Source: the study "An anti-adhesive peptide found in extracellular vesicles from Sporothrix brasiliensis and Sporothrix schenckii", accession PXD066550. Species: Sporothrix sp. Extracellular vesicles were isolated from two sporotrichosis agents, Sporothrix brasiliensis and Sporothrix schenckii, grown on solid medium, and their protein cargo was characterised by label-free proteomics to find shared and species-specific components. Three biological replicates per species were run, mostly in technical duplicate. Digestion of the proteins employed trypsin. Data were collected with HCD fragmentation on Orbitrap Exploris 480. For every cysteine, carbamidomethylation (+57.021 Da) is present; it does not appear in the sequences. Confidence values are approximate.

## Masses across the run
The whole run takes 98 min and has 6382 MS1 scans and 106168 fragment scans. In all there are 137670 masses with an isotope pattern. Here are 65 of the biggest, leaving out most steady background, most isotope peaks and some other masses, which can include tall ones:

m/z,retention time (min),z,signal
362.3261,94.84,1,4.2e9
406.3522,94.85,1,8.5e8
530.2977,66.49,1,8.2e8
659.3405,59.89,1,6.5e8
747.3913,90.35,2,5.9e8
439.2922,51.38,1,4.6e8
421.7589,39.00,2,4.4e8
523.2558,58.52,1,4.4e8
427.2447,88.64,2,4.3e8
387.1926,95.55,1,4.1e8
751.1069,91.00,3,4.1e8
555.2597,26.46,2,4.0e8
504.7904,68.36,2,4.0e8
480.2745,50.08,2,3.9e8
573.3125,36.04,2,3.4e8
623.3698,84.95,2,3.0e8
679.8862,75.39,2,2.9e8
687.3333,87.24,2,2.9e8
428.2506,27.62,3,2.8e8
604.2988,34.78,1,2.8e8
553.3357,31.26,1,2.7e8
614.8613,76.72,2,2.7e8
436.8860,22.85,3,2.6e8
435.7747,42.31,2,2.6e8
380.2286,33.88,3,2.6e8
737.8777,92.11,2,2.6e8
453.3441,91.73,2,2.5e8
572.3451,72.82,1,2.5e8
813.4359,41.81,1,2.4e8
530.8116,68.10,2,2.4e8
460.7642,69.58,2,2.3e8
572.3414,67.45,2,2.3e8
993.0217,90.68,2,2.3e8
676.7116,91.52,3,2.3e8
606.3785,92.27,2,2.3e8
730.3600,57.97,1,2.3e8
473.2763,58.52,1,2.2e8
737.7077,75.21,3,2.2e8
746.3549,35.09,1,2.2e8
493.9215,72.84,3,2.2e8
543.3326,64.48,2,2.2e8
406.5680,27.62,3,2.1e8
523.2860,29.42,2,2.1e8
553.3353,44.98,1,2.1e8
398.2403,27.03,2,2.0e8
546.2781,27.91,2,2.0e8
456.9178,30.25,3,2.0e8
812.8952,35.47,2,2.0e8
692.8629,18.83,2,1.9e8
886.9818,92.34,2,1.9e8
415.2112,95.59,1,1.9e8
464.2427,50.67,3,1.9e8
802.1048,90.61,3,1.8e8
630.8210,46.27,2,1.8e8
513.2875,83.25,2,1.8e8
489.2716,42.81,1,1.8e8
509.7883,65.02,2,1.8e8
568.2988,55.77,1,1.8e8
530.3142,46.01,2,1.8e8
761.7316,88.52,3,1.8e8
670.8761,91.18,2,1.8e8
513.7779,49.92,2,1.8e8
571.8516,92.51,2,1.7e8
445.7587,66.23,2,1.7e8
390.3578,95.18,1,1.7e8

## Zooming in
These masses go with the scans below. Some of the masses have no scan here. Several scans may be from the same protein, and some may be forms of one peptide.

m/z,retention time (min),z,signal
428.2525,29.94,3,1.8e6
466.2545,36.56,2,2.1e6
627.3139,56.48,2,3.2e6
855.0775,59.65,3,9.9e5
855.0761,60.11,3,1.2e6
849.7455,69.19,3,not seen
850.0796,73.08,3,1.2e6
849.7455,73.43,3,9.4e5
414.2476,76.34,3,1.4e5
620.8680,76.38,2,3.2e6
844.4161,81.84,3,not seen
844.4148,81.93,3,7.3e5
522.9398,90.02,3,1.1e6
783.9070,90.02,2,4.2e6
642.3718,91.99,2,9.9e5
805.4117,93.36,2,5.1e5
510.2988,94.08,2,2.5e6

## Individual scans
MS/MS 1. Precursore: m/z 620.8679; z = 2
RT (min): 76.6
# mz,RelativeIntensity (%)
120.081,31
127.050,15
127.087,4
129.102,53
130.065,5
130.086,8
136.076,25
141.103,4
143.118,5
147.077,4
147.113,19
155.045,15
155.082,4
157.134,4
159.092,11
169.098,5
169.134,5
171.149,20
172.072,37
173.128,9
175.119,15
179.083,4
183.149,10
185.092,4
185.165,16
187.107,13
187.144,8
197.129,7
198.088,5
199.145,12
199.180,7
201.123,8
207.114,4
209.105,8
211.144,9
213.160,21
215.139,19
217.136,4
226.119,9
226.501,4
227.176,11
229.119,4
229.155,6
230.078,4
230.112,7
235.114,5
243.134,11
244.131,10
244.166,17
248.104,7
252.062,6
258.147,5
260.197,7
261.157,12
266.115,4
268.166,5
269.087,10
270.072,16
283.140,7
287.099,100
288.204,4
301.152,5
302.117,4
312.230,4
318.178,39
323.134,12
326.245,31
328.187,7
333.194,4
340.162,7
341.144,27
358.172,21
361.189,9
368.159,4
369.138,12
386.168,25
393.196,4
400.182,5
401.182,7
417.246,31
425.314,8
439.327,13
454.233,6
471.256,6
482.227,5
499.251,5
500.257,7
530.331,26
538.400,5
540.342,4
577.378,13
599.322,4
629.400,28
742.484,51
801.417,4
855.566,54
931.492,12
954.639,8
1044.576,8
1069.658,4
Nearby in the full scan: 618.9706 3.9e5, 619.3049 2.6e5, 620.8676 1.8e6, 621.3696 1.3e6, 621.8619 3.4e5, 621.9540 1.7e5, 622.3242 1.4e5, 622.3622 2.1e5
Putative peptide: GNDVIIVLVGNK, probability 0.99
From: GTPase Ryh1 (ryh1, A0ABP0AVC7, Sporothrix eucalyptigena)
What each peak is:
m/z 129.102: y1-H2O
m/z 130.086: y1-NH3
m/z 147.113: y1
m/z 155.045: b2-NH3
m/z 172.072: b2
m/z 185.165: int VI-CO
m/z 199.180: int II-CO
m/z 213.160: int VI
m/z 227.176: int II
m/z 230.078: int ND
m/z 244.131: y2-NH3
m/z 261.157: y2
m/z 269.087: b3-H2O
m/z 270.072: b3-NH3
m/z 287.099: b3
m/z 301.152: y3-NH3
m/z 312.230: int VLV
m/z 318.178: y3
m/z 326.245: int VII
m/z 328.187: int DVI
m/z 358.172: a4
m/z 368.159: b4-H2O
m/z 369.138: b4-NH3
m/z 386.168: b4
m/z 417.246: y4
m/z 425.314: int VIIV
m/z 439.327: int IIVL
m/z 471.256: a5
m/z 482.227: b5-NH3
m/z 499.251: b5
m/z 530.331: y5
m/z 629.400: y6
m/z 742.484: y7
m/z 855.566: y8
m/z 954.639: y9
m/z 1069.658: y10

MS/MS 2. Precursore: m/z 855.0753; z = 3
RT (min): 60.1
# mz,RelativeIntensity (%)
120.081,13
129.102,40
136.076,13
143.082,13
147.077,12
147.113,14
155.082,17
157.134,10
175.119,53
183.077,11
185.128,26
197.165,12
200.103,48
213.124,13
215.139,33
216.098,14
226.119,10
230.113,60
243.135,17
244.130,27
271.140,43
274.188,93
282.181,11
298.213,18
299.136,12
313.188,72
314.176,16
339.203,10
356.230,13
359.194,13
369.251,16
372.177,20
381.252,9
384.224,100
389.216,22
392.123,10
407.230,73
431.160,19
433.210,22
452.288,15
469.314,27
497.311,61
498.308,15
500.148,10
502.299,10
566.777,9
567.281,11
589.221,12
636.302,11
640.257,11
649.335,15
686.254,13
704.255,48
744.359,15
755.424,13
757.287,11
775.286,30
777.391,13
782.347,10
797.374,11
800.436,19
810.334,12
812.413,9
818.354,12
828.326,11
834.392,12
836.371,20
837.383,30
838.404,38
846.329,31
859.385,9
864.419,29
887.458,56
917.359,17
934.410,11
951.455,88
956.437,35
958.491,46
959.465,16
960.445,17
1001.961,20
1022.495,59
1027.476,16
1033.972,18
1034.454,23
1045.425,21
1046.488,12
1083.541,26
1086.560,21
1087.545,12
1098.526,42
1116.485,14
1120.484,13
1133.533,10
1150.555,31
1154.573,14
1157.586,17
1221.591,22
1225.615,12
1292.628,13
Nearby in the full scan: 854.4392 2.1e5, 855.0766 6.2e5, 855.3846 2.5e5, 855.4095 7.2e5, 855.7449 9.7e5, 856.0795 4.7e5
Putative peptide: IAQALPGM[+15.9949]EGTDAAAQASSQM[+15.9949]IDVR, probability 0.98
From: GTPase Ryh1 (ryh1, A0ABP0AVC7, Sporothrix eucalyptigena)
What each peak is:
m/z 157.134: a2
m/z 175.119: y1
m/z 185.128: b2
m/z 271.140: int AQA
m/z 274.188: y2
m/z 282.181: int ALP
m/z 313.188: b3
m/z 339.203: int ALPG
m/z 356.230: a4
m/z 384.224: b4
m/z 389.216: y3
m/z 431.160: int PGM[+15.9949]E
m/z 469.314: a5
m/z 497.311: b5
m/z 502.299: y4
m/z 566.777: y10-H2O++
m/z 567.281: y10-H2O++ iso1
m/z 649.335: y5
m/z 777.391: y6
m/z 864.419: y7
m/z 887.458: y8-CH4SO
m/z 951.455: y8
m/z 958.491: y9-CH4SO
m/z 1022.495: y9
m/z 1086.560: y10-CH4SO
m/z 1133.533: y10-NH3
m/z 1150.555: y10
m/z 1157.586: y11-CH4SO
m/z 1221.591: y11
m/z 1292.628: y12

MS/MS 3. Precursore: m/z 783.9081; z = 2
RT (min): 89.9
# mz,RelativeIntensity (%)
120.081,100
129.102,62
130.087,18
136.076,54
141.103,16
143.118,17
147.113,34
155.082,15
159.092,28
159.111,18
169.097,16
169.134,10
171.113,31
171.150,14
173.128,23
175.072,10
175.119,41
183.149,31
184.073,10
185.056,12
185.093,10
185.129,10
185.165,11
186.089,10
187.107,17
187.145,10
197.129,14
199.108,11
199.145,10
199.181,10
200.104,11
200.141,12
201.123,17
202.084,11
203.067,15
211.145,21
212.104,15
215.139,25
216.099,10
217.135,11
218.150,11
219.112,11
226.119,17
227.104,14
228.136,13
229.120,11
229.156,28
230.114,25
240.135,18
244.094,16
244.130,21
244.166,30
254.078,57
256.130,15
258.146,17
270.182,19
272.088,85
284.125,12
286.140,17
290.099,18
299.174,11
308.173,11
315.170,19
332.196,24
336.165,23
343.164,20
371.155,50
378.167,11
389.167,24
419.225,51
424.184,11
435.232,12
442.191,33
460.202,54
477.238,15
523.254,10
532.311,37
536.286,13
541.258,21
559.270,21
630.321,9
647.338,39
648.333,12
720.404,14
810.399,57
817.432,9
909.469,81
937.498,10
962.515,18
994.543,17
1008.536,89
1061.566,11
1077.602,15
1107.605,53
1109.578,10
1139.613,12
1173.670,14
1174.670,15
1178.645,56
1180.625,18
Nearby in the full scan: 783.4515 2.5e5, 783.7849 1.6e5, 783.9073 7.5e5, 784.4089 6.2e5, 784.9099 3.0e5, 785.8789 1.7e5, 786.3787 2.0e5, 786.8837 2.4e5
Putative peptide: DSSVAVVVYDISNAK, probability 0.99
From: GTPase Ryh1 (ryh1, A0ABP0AVC7, Sporothrix eucalyptigena)
What each peak is:
m/z 129.102: y1-H2O
m/z 130.087: y1-NH3
m/z 136.076: immonium Y
m/z 143.118: int VA-CO
m/z 147.113: y1
m/z 169.097: int SV-H2O
m/z 171.113: int VA
m/z 171.150: int VV-CO
m/z 175.072: a2
m/z 184.073: int SN-H2O
m/z 185.056: b2-H2O
m/z 186.089: int NA
m/z 187.107: int SV
m/z 199.145: int VV
m/z 200.141: y2-H2O
m/z 201.123: y2-NH3
m/z 202.084: int SN
m/z 203.067: b2
m/z 218.150: y2
m/z 229.120: int DI
m/z 240.135: int SVA-H2O
m/z 258.146: int SVA
m/z 270.182: int VAV
m/z 272.088: b3-H2O
m/z 290.099: b3
m/z 315.170: y3-NH3
m/z 332.196: y3
m/z 371.155: b4-H2O
m/z 378.167: int VYD
m/z 389.167: b4
m/z 419.225: y4
m/z 442.191: b5-H2O
m/z 460.202: b5
m/z 477.238: int VVYD
m/z 532.311: y5
m/z 541.258: b6-H2O
m/z 559.270: b6
m/z 647.338: y6
m/z 810.399: y7
m/z 909.469: y8
m/z 1008.536: y9
m/z 1107.605: y10
m/z 1178.645: y11

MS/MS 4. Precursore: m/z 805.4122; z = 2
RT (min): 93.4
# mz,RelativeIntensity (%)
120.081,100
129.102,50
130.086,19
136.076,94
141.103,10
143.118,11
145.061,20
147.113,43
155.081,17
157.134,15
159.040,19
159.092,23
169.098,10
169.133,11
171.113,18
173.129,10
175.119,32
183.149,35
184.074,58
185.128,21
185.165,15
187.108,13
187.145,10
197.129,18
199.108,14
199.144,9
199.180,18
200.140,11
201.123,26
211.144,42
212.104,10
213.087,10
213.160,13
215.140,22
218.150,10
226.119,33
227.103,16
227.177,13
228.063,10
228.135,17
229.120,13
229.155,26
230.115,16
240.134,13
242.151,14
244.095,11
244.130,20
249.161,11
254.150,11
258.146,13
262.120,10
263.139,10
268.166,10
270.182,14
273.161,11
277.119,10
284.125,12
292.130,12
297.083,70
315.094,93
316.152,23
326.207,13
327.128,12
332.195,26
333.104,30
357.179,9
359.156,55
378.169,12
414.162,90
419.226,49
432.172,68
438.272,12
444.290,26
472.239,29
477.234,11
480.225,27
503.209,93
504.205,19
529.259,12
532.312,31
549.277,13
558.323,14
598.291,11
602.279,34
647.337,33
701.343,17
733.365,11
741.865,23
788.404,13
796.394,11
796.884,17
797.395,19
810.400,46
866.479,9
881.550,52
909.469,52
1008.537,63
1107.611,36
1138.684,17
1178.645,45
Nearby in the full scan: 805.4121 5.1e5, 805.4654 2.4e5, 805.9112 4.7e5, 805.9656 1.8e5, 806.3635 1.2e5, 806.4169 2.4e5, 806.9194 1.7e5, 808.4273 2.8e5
Relative to scan 3, the neutral mass is about 43.01 Da heavier. The peaks in common include scan 3's y4, y5, y6, y7, y8, y9, y10 and y11. Moved by the same mass: that scan's b3 to 333.104, b4 to 432.172, b5 to 503.209, b6 to 602.279.
Putative peptide: [+43.0058]-DSSVAVVVYDISNAK, probability 0.90
From: GTPase Ryh1 (ryh1, A0ABP0AVC7, Sporothrix eucalyptigena)
What each peak is:
m/z 129.102: y1-H2O
m/z 130.086: y1-NH3
m/z 136.076: immonium Y
m/z 143.118: int VA-CO
m/z 147.113: y1
m/z 159.040: b1
m/z 169.098: int SV-H2O
m/z 171.113: int VA
m/z 187.108: int SV
m/z 199.144: int VV
m/z 200.140: y2-H2O
m/z 201.123: y2-NH3
m/z 218.150: y2
m/z 228.063: b2-H2O
m/z 229.120: int DI
m/z 240.134: int SVA-H2O
m/z 258.146: int SVA
m/z 263.139: int VY
m/z 270.182: int VAV
m/z 315.094: b3-H2O
m/z 316.152: int DIS
m/z 332.195: y3
m/z 333.104: b3
m/z 378.169: int VYD
m/z 414.162: b4-H2O
m/z 419.226: y4
m/z 432.172: b4
m/z 477.234: int VVYD
m/z 503.209: b5
m/z 532.312: y5
m/z 602.279: b6
m/z 647.337: y6
m/z 701.343: b7
m/z 810.400: y7
m/z 909.469: y8
m/z 1008.537: y9
m/z 1107.611: y10
m/z 1178.645: y11

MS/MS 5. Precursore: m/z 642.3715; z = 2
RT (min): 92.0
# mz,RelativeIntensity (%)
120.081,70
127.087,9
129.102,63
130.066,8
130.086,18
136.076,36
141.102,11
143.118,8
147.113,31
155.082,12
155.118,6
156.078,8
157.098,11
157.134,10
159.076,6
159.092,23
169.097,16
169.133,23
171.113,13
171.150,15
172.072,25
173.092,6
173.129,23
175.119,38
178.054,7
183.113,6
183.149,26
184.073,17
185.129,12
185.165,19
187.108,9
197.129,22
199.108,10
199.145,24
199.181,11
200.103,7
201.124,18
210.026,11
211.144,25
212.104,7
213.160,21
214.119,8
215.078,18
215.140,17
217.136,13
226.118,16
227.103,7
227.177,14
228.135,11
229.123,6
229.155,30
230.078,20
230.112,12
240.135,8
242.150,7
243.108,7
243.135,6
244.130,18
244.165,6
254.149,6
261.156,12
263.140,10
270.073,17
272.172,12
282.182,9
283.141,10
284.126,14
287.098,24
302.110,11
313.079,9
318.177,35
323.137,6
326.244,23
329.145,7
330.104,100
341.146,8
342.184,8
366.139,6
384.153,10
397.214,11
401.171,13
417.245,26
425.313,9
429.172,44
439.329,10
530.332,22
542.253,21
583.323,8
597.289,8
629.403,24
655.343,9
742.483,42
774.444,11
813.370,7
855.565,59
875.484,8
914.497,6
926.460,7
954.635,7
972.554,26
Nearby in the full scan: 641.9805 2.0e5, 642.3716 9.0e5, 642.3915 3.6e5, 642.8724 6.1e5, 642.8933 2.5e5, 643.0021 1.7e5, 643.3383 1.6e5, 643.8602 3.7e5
Compared with scan 1, the neutral mass is about 43.01 Da heavier. Shared peaks include scan 1's y2, y3, y4, y5, y6, y7, y8 and y9. Moved by the same mass: scan 1's b2 to 215.078, b3 to 330.104, b4 to 429.172, b5 to 542.253.
Putative peptide: [+43.0058]-GNDVIIVLVGNK, probability 0.90
From: GTPase Ryh1 (ryh1, A0ABP0AVC7, Sporothrix eucalyptigena)
What each peak is:
m/z 129.102: y1-H2O
m/z 130.086: y1-NH3
m/z 147.113: y1
m/z 215.078: b2
m/z 244.130: y2-NH3
m/z 261.156: y2
m/z 302.110: a3
m/z 313.079: b3-NH3
m/z 318.177: y3
m/z 326.244: int VII
m/z 329.145: int NDV
m/z 330.104: b3
m/z 417.245: y4
m/z 425.313: int VIIV
m/z 429.172: b4
m/z 439.329: int IIVL
m/z 530.332: y5
m/z 542.253: b5
m/z 629.403: y6
m/z 655.343: b6
m/z 742.483: y7
m/z 855.565: y8
m/z 954.635: y9

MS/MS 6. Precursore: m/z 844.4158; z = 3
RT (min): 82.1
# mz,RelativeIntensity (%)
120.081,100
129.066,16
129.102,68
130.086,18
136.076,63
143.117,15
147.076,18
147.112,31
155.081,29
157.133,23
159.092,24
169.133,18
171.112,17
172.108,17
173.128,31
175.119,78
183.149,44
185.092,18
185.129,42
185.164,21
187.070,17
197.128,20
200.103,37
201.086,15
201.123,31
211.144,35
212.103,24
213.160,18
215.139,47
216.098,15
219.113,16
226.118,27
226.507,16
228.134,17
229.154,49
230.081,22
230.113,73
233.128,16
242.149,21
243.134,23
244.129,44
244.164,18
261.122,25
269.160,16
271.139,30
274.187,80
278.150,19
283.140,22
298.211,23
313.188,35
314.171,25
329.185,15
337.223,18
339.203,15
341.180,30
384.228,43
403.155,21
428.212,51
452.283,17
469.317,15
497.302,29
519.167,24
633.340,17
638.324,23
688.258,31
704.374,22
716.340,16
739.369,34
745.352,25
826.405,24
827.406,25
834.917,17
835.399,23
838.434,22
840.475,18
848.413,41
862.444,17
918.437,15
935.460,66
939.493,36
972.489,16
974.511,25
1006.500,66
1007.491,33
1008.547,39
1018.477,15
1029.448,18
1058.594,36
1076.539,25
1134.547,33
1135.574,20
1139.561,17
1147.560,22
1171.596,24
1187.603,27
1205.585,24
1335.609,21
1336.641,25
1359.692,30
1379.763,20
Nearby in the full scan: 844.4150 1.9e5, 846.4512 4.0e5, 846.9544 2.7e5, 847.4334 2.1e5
Compared with scan 2, the neutral mass is about 31.98 Da lighter. Shared peaks include scan 2's b2, b3, b4, b5, y1 and y2.
Putative peptide: IAQALPGMEGTDAAAQASSQMIDVR, probability 0.99
From: GTPase Ryh1 (ryh1, A0ABP0AVC7, Sporothrix eucalyptigena)
What each peak is:
m/z 157.133: a2
m/z 175.119: y1
m/z 185.129: b2
m/z 271.139: int AQA
m/z 274.187: y2
m/z 313.188: b3
m/z 339.203: int ALPG
m/z 384.228: b4
m/z 497.302: b5
m/z 633.340: y5
m/z 848.413: y7
m/z 918.437: y8-NH3
m/z 935.460: y8
m/z 1006.500: y9
m/z 1134.547: y10
m/z 1187.603: y11-H2O
m/z 1205.585: y11

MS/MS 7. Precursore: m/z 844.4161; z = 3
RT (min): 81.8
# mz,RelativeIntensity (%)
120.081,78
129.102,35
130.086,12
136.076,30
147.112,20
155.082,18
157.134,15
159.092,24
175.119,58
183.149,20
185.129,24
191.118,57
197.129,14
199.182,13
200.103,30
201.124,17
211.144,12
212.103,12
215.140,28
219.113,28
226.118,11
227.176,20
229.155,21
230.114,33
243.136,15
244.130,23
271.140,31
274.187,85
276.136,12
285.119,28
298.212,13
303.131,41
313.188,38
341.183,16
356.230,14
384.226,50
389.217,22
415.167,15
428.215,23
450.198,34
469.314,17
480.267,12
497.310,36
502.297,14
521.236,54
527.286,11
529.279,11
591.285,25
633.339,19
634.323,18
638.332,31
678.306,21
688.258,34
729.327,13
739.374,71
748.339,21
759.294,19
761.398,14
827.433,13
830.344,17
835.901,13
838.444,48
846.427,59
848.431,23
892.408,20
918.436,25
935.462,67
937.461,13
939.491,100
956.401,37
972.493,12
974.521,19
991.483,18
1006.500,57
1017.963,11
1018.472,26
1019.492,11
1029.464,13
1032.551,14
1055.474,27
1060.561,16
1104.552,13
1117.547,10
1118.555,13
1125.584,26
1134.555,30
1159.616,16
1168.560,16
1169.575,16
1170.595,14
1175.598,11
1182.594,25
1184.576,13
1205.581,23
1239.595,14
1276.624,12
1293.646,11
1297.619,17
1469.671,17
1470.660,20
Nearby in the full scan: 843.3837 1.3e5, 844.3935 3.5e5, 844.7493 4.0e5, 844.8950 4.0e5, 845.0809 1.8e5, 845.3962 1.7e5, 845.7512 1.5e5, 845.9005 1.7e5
The same precursor as scan 6 and at about the same time. Recurring here: scan 6's y1, y2, y5, y7, y8, y9, y10 and y11.
Putative peptide: IAQALPGMEGTDAAAQASSQMIDVR, probability 0.99
From: GTPase Ryh1 (ryh1, A0ABP0AVC7, Sporothrix eucalyptigena)
What each peak is:
m/z 157.134: a2
m/z 175.119: y1
m/z 185.129: b2
m/z 243.136: y4-NH3++
m/z 271.140: int AQA
m/z 274.187: y2
m/z 285.119: int SSQ-H2O
m/z 303.131: int SSQ
m/z 313.188: b3
m/z 356.230: a4
m/z 384.226: b4
m/z 389.217: y3
m/z 415.167: int PGME
m/z 469.314: a5
m/z 497.310: b5
m/z 502.297: y4
m/z 633.339: y5
m/z 761.398: y6
m/z 848.431: y7
m/z 918.436: y8-NH3
m/z 935.462: y8
m/z 1006.500: y9
m/z 1017.963: y20++
m/z 1018.472: y20++ iso1
m/z 1117.547: y10-NH3
m/z 1118.555: y10-NH3 iso1
m/z 1134.555: y10
m/z 1184.576: b12
m/z 1205.581: y11
m/z 1276.624: y12

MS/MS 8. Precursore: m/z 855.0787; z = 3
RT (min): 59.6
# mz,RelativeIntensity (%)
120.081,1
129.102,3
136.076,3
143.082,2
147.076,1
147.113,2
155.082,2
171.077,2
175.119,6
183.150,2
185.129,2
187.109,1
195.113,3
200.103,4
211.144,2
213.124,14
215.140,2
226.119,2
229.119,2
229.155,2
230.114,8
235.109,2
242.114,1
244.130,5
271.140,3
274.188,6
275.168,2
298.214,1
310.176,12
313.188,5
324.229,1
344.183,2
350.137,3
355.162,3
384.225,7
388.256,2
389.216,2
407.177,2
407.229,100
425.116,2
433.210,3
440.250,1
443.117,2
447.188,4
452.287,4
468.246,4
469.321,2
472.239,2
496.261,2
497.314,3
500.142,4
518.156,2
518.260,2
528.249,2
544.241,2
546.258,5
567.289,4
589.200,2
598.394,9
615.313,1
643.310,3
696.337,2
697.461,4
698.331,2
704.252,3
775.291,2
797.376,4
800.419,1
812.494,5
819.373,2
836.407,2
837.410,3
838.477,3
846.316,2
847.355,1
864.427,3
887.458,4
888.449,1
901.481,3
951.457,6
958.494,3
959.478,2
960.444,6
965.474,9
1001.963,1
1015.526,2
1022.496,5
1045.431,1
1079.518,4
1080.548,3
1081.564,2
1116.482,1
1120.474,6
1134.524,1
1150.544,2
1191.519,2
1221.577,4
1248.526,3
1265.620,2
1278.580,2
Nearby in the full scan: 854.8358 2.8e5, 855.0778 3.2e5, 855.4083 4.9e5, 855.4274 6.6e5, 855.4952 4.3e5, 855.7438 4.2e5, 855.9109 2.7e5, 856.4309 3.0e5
The same precursor as scan 2. Recurring here: scan 2's b5, y1, y2, y3, y7, y8, y9 and y10.
Putative peptide: IAQALPGM[+15.9949]EGTDAAAQASSQM[+15.9949]IDVR, probability 0.90
From: GTPase Ryh1 (ryh1, A0ABP0AVC7, Sporothrix eucalyptigena)
What each peak is:
m/z 175.119: y1
m/z 185.129: b2
m/z 195.113: y3++
m/z 274.188: y2
m/z 313.188: b3
m/z 384.225: b4
m/z 389.216: y3
m/z 497.314: b5
m/z 864.427: y7
m/z 887.458: y8-CH4SO
m/z 951.457: y8
m/z 958.494: y9-CH4SO
m/z 1022.496: y9
m/z 1150.544: y10

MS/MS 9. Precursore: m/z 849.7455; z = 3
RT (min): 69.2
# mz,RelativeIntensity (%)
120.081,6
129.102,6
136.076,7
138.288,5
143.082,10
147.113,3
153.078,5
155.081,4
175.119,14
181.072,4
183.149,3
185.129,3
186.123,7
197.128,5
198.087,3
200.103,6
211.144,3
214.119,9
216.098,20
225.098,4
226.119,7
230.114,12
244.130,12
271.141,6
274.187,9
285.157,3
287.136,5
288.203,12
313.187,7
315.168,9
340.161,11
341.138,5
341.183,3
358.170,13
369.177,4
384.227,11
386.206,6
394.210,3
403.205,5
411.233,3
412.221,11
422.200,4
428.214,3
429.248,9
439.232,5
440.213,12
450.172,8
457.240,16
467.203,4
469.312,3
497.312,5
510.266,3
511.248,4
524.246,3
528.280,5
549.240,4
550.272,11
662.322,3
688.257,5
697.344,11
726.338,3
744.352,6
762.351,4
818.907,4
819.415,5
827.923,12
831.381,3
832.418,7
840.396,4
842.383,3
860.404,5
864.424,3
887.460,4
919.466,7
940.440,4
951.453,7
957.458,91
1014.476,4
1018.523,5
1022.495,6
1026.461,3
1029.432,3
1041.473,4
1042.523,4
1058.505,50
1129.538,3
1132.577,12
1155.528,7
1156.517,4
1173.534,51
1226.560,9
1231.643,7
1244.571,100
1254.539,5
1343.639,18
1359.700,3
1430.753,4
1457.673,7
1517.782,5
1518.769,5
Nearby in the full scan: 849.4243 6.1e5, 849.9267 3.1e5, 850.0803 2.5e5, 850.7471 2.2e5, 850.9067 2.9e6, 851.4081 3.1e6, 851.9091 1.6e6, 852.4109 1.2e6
Compared with scan 2, this peptide measures about 15.99 Da lighter. The peaks in common include scan 2's b3, b4, b5, y1, y2, y7, y8 and y9.
Putative peptide: IAQALPGMEGTDAAAQASSQM[+15.9949]IDVR, probability 0.90
From: GTPase Ryh1 (ryh1, A0ABP0AVC7, Sporothrix eucalyptigena)
What each peak is:
m/z 175.119: y1
m/z 185.129: b2
m/z 274.187: y2
m/z 313.187: b3
m/z 384.227: b4
m/z 469.312: a5
m/z 497.312: b5
m/z 864.424: y7
m/z 887.460: y8-CH4SO
m/z 951.453: y8
m/z 1022.495: y9
m/z 1173.534: y23-NH3++

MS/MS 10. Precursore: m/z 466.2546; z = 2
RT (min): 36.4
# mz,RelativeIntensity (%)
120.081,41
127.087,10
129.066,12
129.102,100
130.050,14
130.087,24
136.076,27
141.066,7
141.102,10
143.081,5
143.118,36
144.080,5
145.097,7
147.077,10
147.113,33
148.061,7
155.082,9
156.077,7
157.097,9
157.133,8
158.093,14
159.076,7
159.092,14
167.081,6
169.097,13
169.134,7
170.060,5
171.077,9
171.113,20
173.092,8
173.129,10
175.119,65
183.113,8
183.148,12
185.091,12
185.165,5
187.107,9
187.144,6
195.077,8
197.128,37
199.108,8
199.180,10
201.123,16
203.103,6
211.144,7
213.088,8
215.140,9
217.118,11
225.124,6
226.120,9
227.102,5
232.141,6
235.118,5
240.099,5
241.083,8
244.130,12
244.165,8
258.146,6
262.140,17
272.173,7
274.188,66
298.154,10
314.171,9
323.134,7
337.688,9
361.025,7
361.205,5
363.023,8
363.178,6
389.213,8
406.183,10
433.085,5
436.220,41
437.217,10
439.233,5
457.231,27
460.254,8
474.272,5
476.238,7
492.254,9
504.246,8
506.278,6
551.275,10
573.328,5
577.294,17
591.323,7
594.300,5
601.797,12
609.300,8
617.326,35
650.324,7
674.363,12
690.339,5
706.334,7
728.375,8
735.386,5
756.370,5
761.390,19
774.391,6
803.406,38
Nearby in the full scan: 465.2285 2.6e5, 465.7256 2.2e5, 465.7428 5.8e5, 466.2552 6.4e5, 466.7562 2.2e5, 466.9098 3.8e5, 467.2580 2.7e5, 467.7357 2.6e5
Putative peptide: KWIDDVR, probability 0.99
From: GTPase Ryh1 (ryh1, A0ABP0AVC7, Sporothrix eucalyptigena)
What each peak is:
m/z 158.093: y1-NH3
m/z 159.092: immonium W
m/z 175.119: y1
m/z 274.188: y2
m/z 298.154: b2-NH3
m/z 389.213: y3
m/z 504.246: y4
m/z 617.326: y5
m/z 803.406: y6

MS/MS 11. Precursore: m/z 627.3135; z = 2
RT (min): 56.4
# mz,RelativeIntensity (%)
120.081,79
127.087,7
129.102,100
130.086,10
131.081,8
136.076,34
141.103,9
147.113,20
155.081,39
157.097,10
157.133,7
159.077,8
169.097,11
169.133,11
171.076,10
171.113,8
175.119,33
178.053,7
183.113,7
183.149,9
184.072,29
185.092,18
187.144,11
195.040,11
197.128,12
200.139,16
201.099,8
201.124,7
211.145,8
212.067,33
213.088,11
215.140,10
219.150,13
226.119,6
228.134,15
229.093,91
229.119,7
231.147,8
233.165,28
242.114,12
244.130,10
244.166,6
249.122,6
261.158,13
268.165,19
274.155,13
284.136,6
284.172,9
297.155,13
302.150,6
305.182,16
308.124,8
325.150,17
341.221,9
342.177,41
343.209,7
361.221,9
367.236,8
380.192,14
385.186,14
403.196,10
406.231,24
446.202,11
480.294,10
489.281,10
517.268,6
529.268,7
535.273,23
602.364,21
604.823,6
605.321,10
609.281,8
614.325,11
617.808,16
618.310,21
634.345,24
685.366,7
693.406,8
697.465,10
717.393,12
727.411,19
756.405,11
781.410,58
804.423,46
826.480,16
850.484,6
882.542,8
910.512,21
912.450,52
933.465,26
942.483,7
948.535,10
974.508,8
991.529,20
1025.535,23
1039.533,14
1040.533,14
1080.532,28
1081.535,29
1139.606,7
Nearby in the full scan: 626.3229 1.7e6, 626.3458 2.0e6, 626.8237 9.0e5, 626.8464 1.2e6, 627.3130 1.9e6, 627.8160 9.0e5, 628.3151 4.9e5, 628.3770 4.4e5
Putative peptide: NNLMFVETSAK, probability 0.99
From: GTPase Ryh1 (ryh1, A0ABP0AVC7, Sporothrix eucalyptigena)
What each peak is:
m/z 120.081: immonium F
m/z 129.102: y1-H2O
m/z 130.086: y1-NH3
m/z 147.113: y1
m/z 200.139: y2-H2O
m/z 201.099: a2
m/z 201.124: y2-NH3
m/z 212.067: b2-NH3
m/z 229.093: b2
m/z 305.182: y3
m/z 325.150: b3-NH3
m/z 342.177: b3
m/z 406.231: y4
m/z 535.273: y5
m/z 618.310: parent-H2O++
m/z 634.345: y6
m/z 781.410: y7
m/z 912.450: y8
m/z 1025.535: y9

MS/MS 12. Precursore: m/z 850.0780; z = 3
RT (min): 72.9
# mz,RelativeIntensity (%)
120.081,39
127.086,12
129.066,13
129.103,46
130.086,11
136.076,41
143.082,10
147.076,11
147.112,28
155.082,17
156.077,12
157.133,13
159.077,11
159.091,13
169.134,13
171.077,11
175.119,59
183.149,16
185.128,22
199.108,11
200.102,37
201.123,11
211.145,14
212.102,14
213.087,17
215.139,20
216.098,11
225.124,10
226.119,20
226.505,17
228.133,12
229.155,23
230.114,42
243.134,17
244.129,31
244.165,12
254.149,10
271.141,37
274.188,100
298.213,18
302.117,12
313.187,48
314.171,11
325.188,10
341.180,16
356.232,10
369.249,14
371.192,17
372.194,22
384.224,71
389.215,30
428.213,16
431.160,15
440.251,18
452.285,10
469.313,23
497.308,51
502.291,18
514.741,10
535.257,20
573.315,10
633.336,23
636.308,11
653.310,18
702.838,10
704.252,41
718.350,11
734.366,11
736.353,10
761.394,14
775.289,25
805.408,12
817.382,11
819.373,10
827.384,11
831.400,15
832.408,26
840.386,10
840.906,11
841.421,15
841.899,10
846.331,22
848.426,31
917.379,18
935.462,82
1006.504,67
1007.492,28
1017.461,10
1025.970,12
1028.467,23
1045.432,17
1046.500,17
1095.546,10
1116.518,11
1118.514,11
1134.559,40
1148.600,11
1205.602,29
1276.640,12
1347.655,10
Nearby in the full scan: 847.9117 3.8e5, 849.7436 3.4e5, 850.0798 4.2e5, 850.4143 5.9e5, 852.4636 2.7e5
Putative peptide: IAQALPGM[+15.9949]EGTDAAAQASSQMIDVR selected as M+1, probability 0.85; or IAQALP[+15.9949]GMEGTDAAAQASSQMIDVR selected as M+1, probability 0.10
The doubt is over which residue is modified.
From: GTPase Ryh1 (ryh1, A0ABP0AVC7, Sporothrix eucalyptigena)
What each peak is for the leading candidate:
m/z 157.133: a2
m/z 175.119: y1
m/z 185.128: b2
m/z 271.141: int AQA
m/z 274.188: y2
m/z 302.117: int PGM[+15.9949]
m/z 313.187: b3
m/z 356.232: a4
m/z 372.194: y3-NH3
m/z 384.224: b4
m/z 389.215: y3
m/z 431.160: int PGM[+15.9949]E
m/z 469.313: a5
m/z 497.308: b5
m/z 502.291: y4
m/z 633.336: y5
m/z 761.394: y6
m/z 831.400: y7-NH3
m/z 832.408: y7-NH3 iso1
m/z 848.426: y7
m/z 935.462: y8
m/z 1006.504: y9
m/z 1017.461: y20-NH3++
m/z 1025.970: y20++
m/z 1134.559: y10
m/z 1205.602: y11
m/z 1276.640: y12
m/z 1347.655: y13

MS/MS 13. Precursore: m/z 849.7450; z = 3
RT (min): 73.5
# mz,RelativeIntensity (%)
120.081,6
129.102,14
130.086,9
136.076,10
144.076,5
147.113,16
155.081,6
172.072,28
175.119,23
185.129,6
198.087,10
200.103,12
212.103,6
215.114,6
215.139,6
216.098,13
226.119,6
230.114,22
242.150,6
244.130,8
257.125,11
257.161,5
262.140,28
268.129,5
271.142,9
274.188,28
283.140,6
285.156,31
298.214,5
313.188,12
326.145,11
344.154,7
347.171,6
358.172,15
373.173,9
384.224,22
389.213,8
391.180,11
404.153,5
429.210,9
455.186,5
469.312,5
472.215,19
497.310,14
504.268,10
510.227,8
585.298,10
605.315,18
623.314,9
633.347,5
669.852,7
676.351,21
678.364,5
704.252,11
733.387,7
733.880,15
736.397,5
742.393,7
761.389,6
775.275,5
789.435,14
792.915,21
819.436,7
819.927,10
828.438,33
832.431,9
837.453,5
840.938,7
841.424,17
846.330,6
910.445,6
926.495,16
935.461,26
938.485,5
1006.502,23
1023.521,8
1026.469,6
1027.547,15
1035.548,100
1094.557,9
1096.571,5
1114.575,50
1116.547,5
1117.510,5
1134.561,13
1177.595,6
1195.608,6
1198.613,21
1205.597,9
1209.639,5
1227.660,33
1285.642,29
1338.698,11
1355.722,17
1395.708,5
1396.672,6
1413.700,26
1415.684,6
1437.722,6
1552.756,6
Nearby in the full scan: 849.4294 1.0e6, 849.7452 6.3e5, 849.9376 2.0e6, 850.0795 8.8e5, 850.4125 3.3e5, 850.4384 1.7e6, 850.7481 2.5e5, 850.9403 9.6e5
The same precursor as scan 9, but 4 min later. A modification may sit on another residue here, which would move the fragments between the two sites. Shared peaks include that scan's b2, b3, b4, b5, y1 and y2.
Putative peptide: IAQALPGM[+15.9949]EGTDAAAQASSQMIDVR, probability 0.98
From: GTPase Ryh1 (ryh1, A0ABP0AVC7, Sporothrix eucalyptigena)
What each peak is:
m/z 175.119: y1
m/z 185.129: b2
m/z 257.161: y2-NH3
m/z 274.188: y2
m/z 313.188: b3
m/z 384.224: b4
m/z 389.213: y3
m/z 469.312: a5
m/z 497.310: b5
m/z 633.347: y5
m/z 761.389: y6
m/z 910.445: b9-NH3
m/z 935.461: y8
m/z 1006.502: y9
m/z 1116.547: y10-H2O
m/z 1134.561: y10
m/z 1205.597: y11

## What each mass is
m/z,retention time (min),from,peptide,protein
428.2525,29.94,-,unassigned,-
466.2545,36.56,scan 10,KWIDDVR,ryh1
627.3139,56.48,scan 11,NNLMFVETSAK,ryh1
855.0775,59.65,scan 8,IAQALPGM[+15.9949]EGTDAAAQASSQM[+15.9949]IDVR,ryh1
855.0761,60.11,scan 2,IAQALPGM[+15.9949]EGTDAAAQASSQM[+15.9949]IDVR,ryh1
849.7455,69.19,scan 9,IAQALPGMEGTDAAAQASSQM[+15.9949]IDVR,ryh1
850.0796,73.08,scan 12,IAQALPGM[+15.9949]EGTDAAAQASSQMIDVR selected as M+1 (site uncertain),ryh1
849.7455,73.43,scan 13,IAQALPGM[+15.9949]EGTDAAAQASSQMIDVR,ryh1
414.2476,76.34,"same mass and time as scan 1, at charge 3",GNDVIIVLVGNK,ryh1
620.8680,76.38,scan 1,GNDVIIVLVGNK,ryh1
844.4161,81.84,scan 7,IAQALPGMEGTDAAAQASSQMIDVR,ryh1
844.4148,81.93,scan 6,IAQALPGMEGTDAAAQASSQMIDVR,ryh1
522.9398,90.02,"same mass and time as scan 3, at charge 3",DSSVAVVVYDISNAK,ryh1
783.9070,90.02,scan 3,DSSVAVVVYDISNAK,ryh1
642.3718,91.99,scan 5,[+43.0058]-GNDVIIVLVGNK,ryh1
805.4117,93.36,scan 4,[+43.0058]-DSSVAVVVYDISNAK,ryh1
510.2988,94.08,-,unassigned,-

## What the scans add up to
- Scans 1, 2, 3, 4, 5, 6, 7, 8, 9, 10, 11, 12 and 13: 5 peptides of GTPase Ryh1 (ryh1, A0ABP0AVC7, Sporothrix eucalyptigena). These scans cover residues 31-45, 52-58, 62-73, 94-104 and 116-140 of its 153 residues.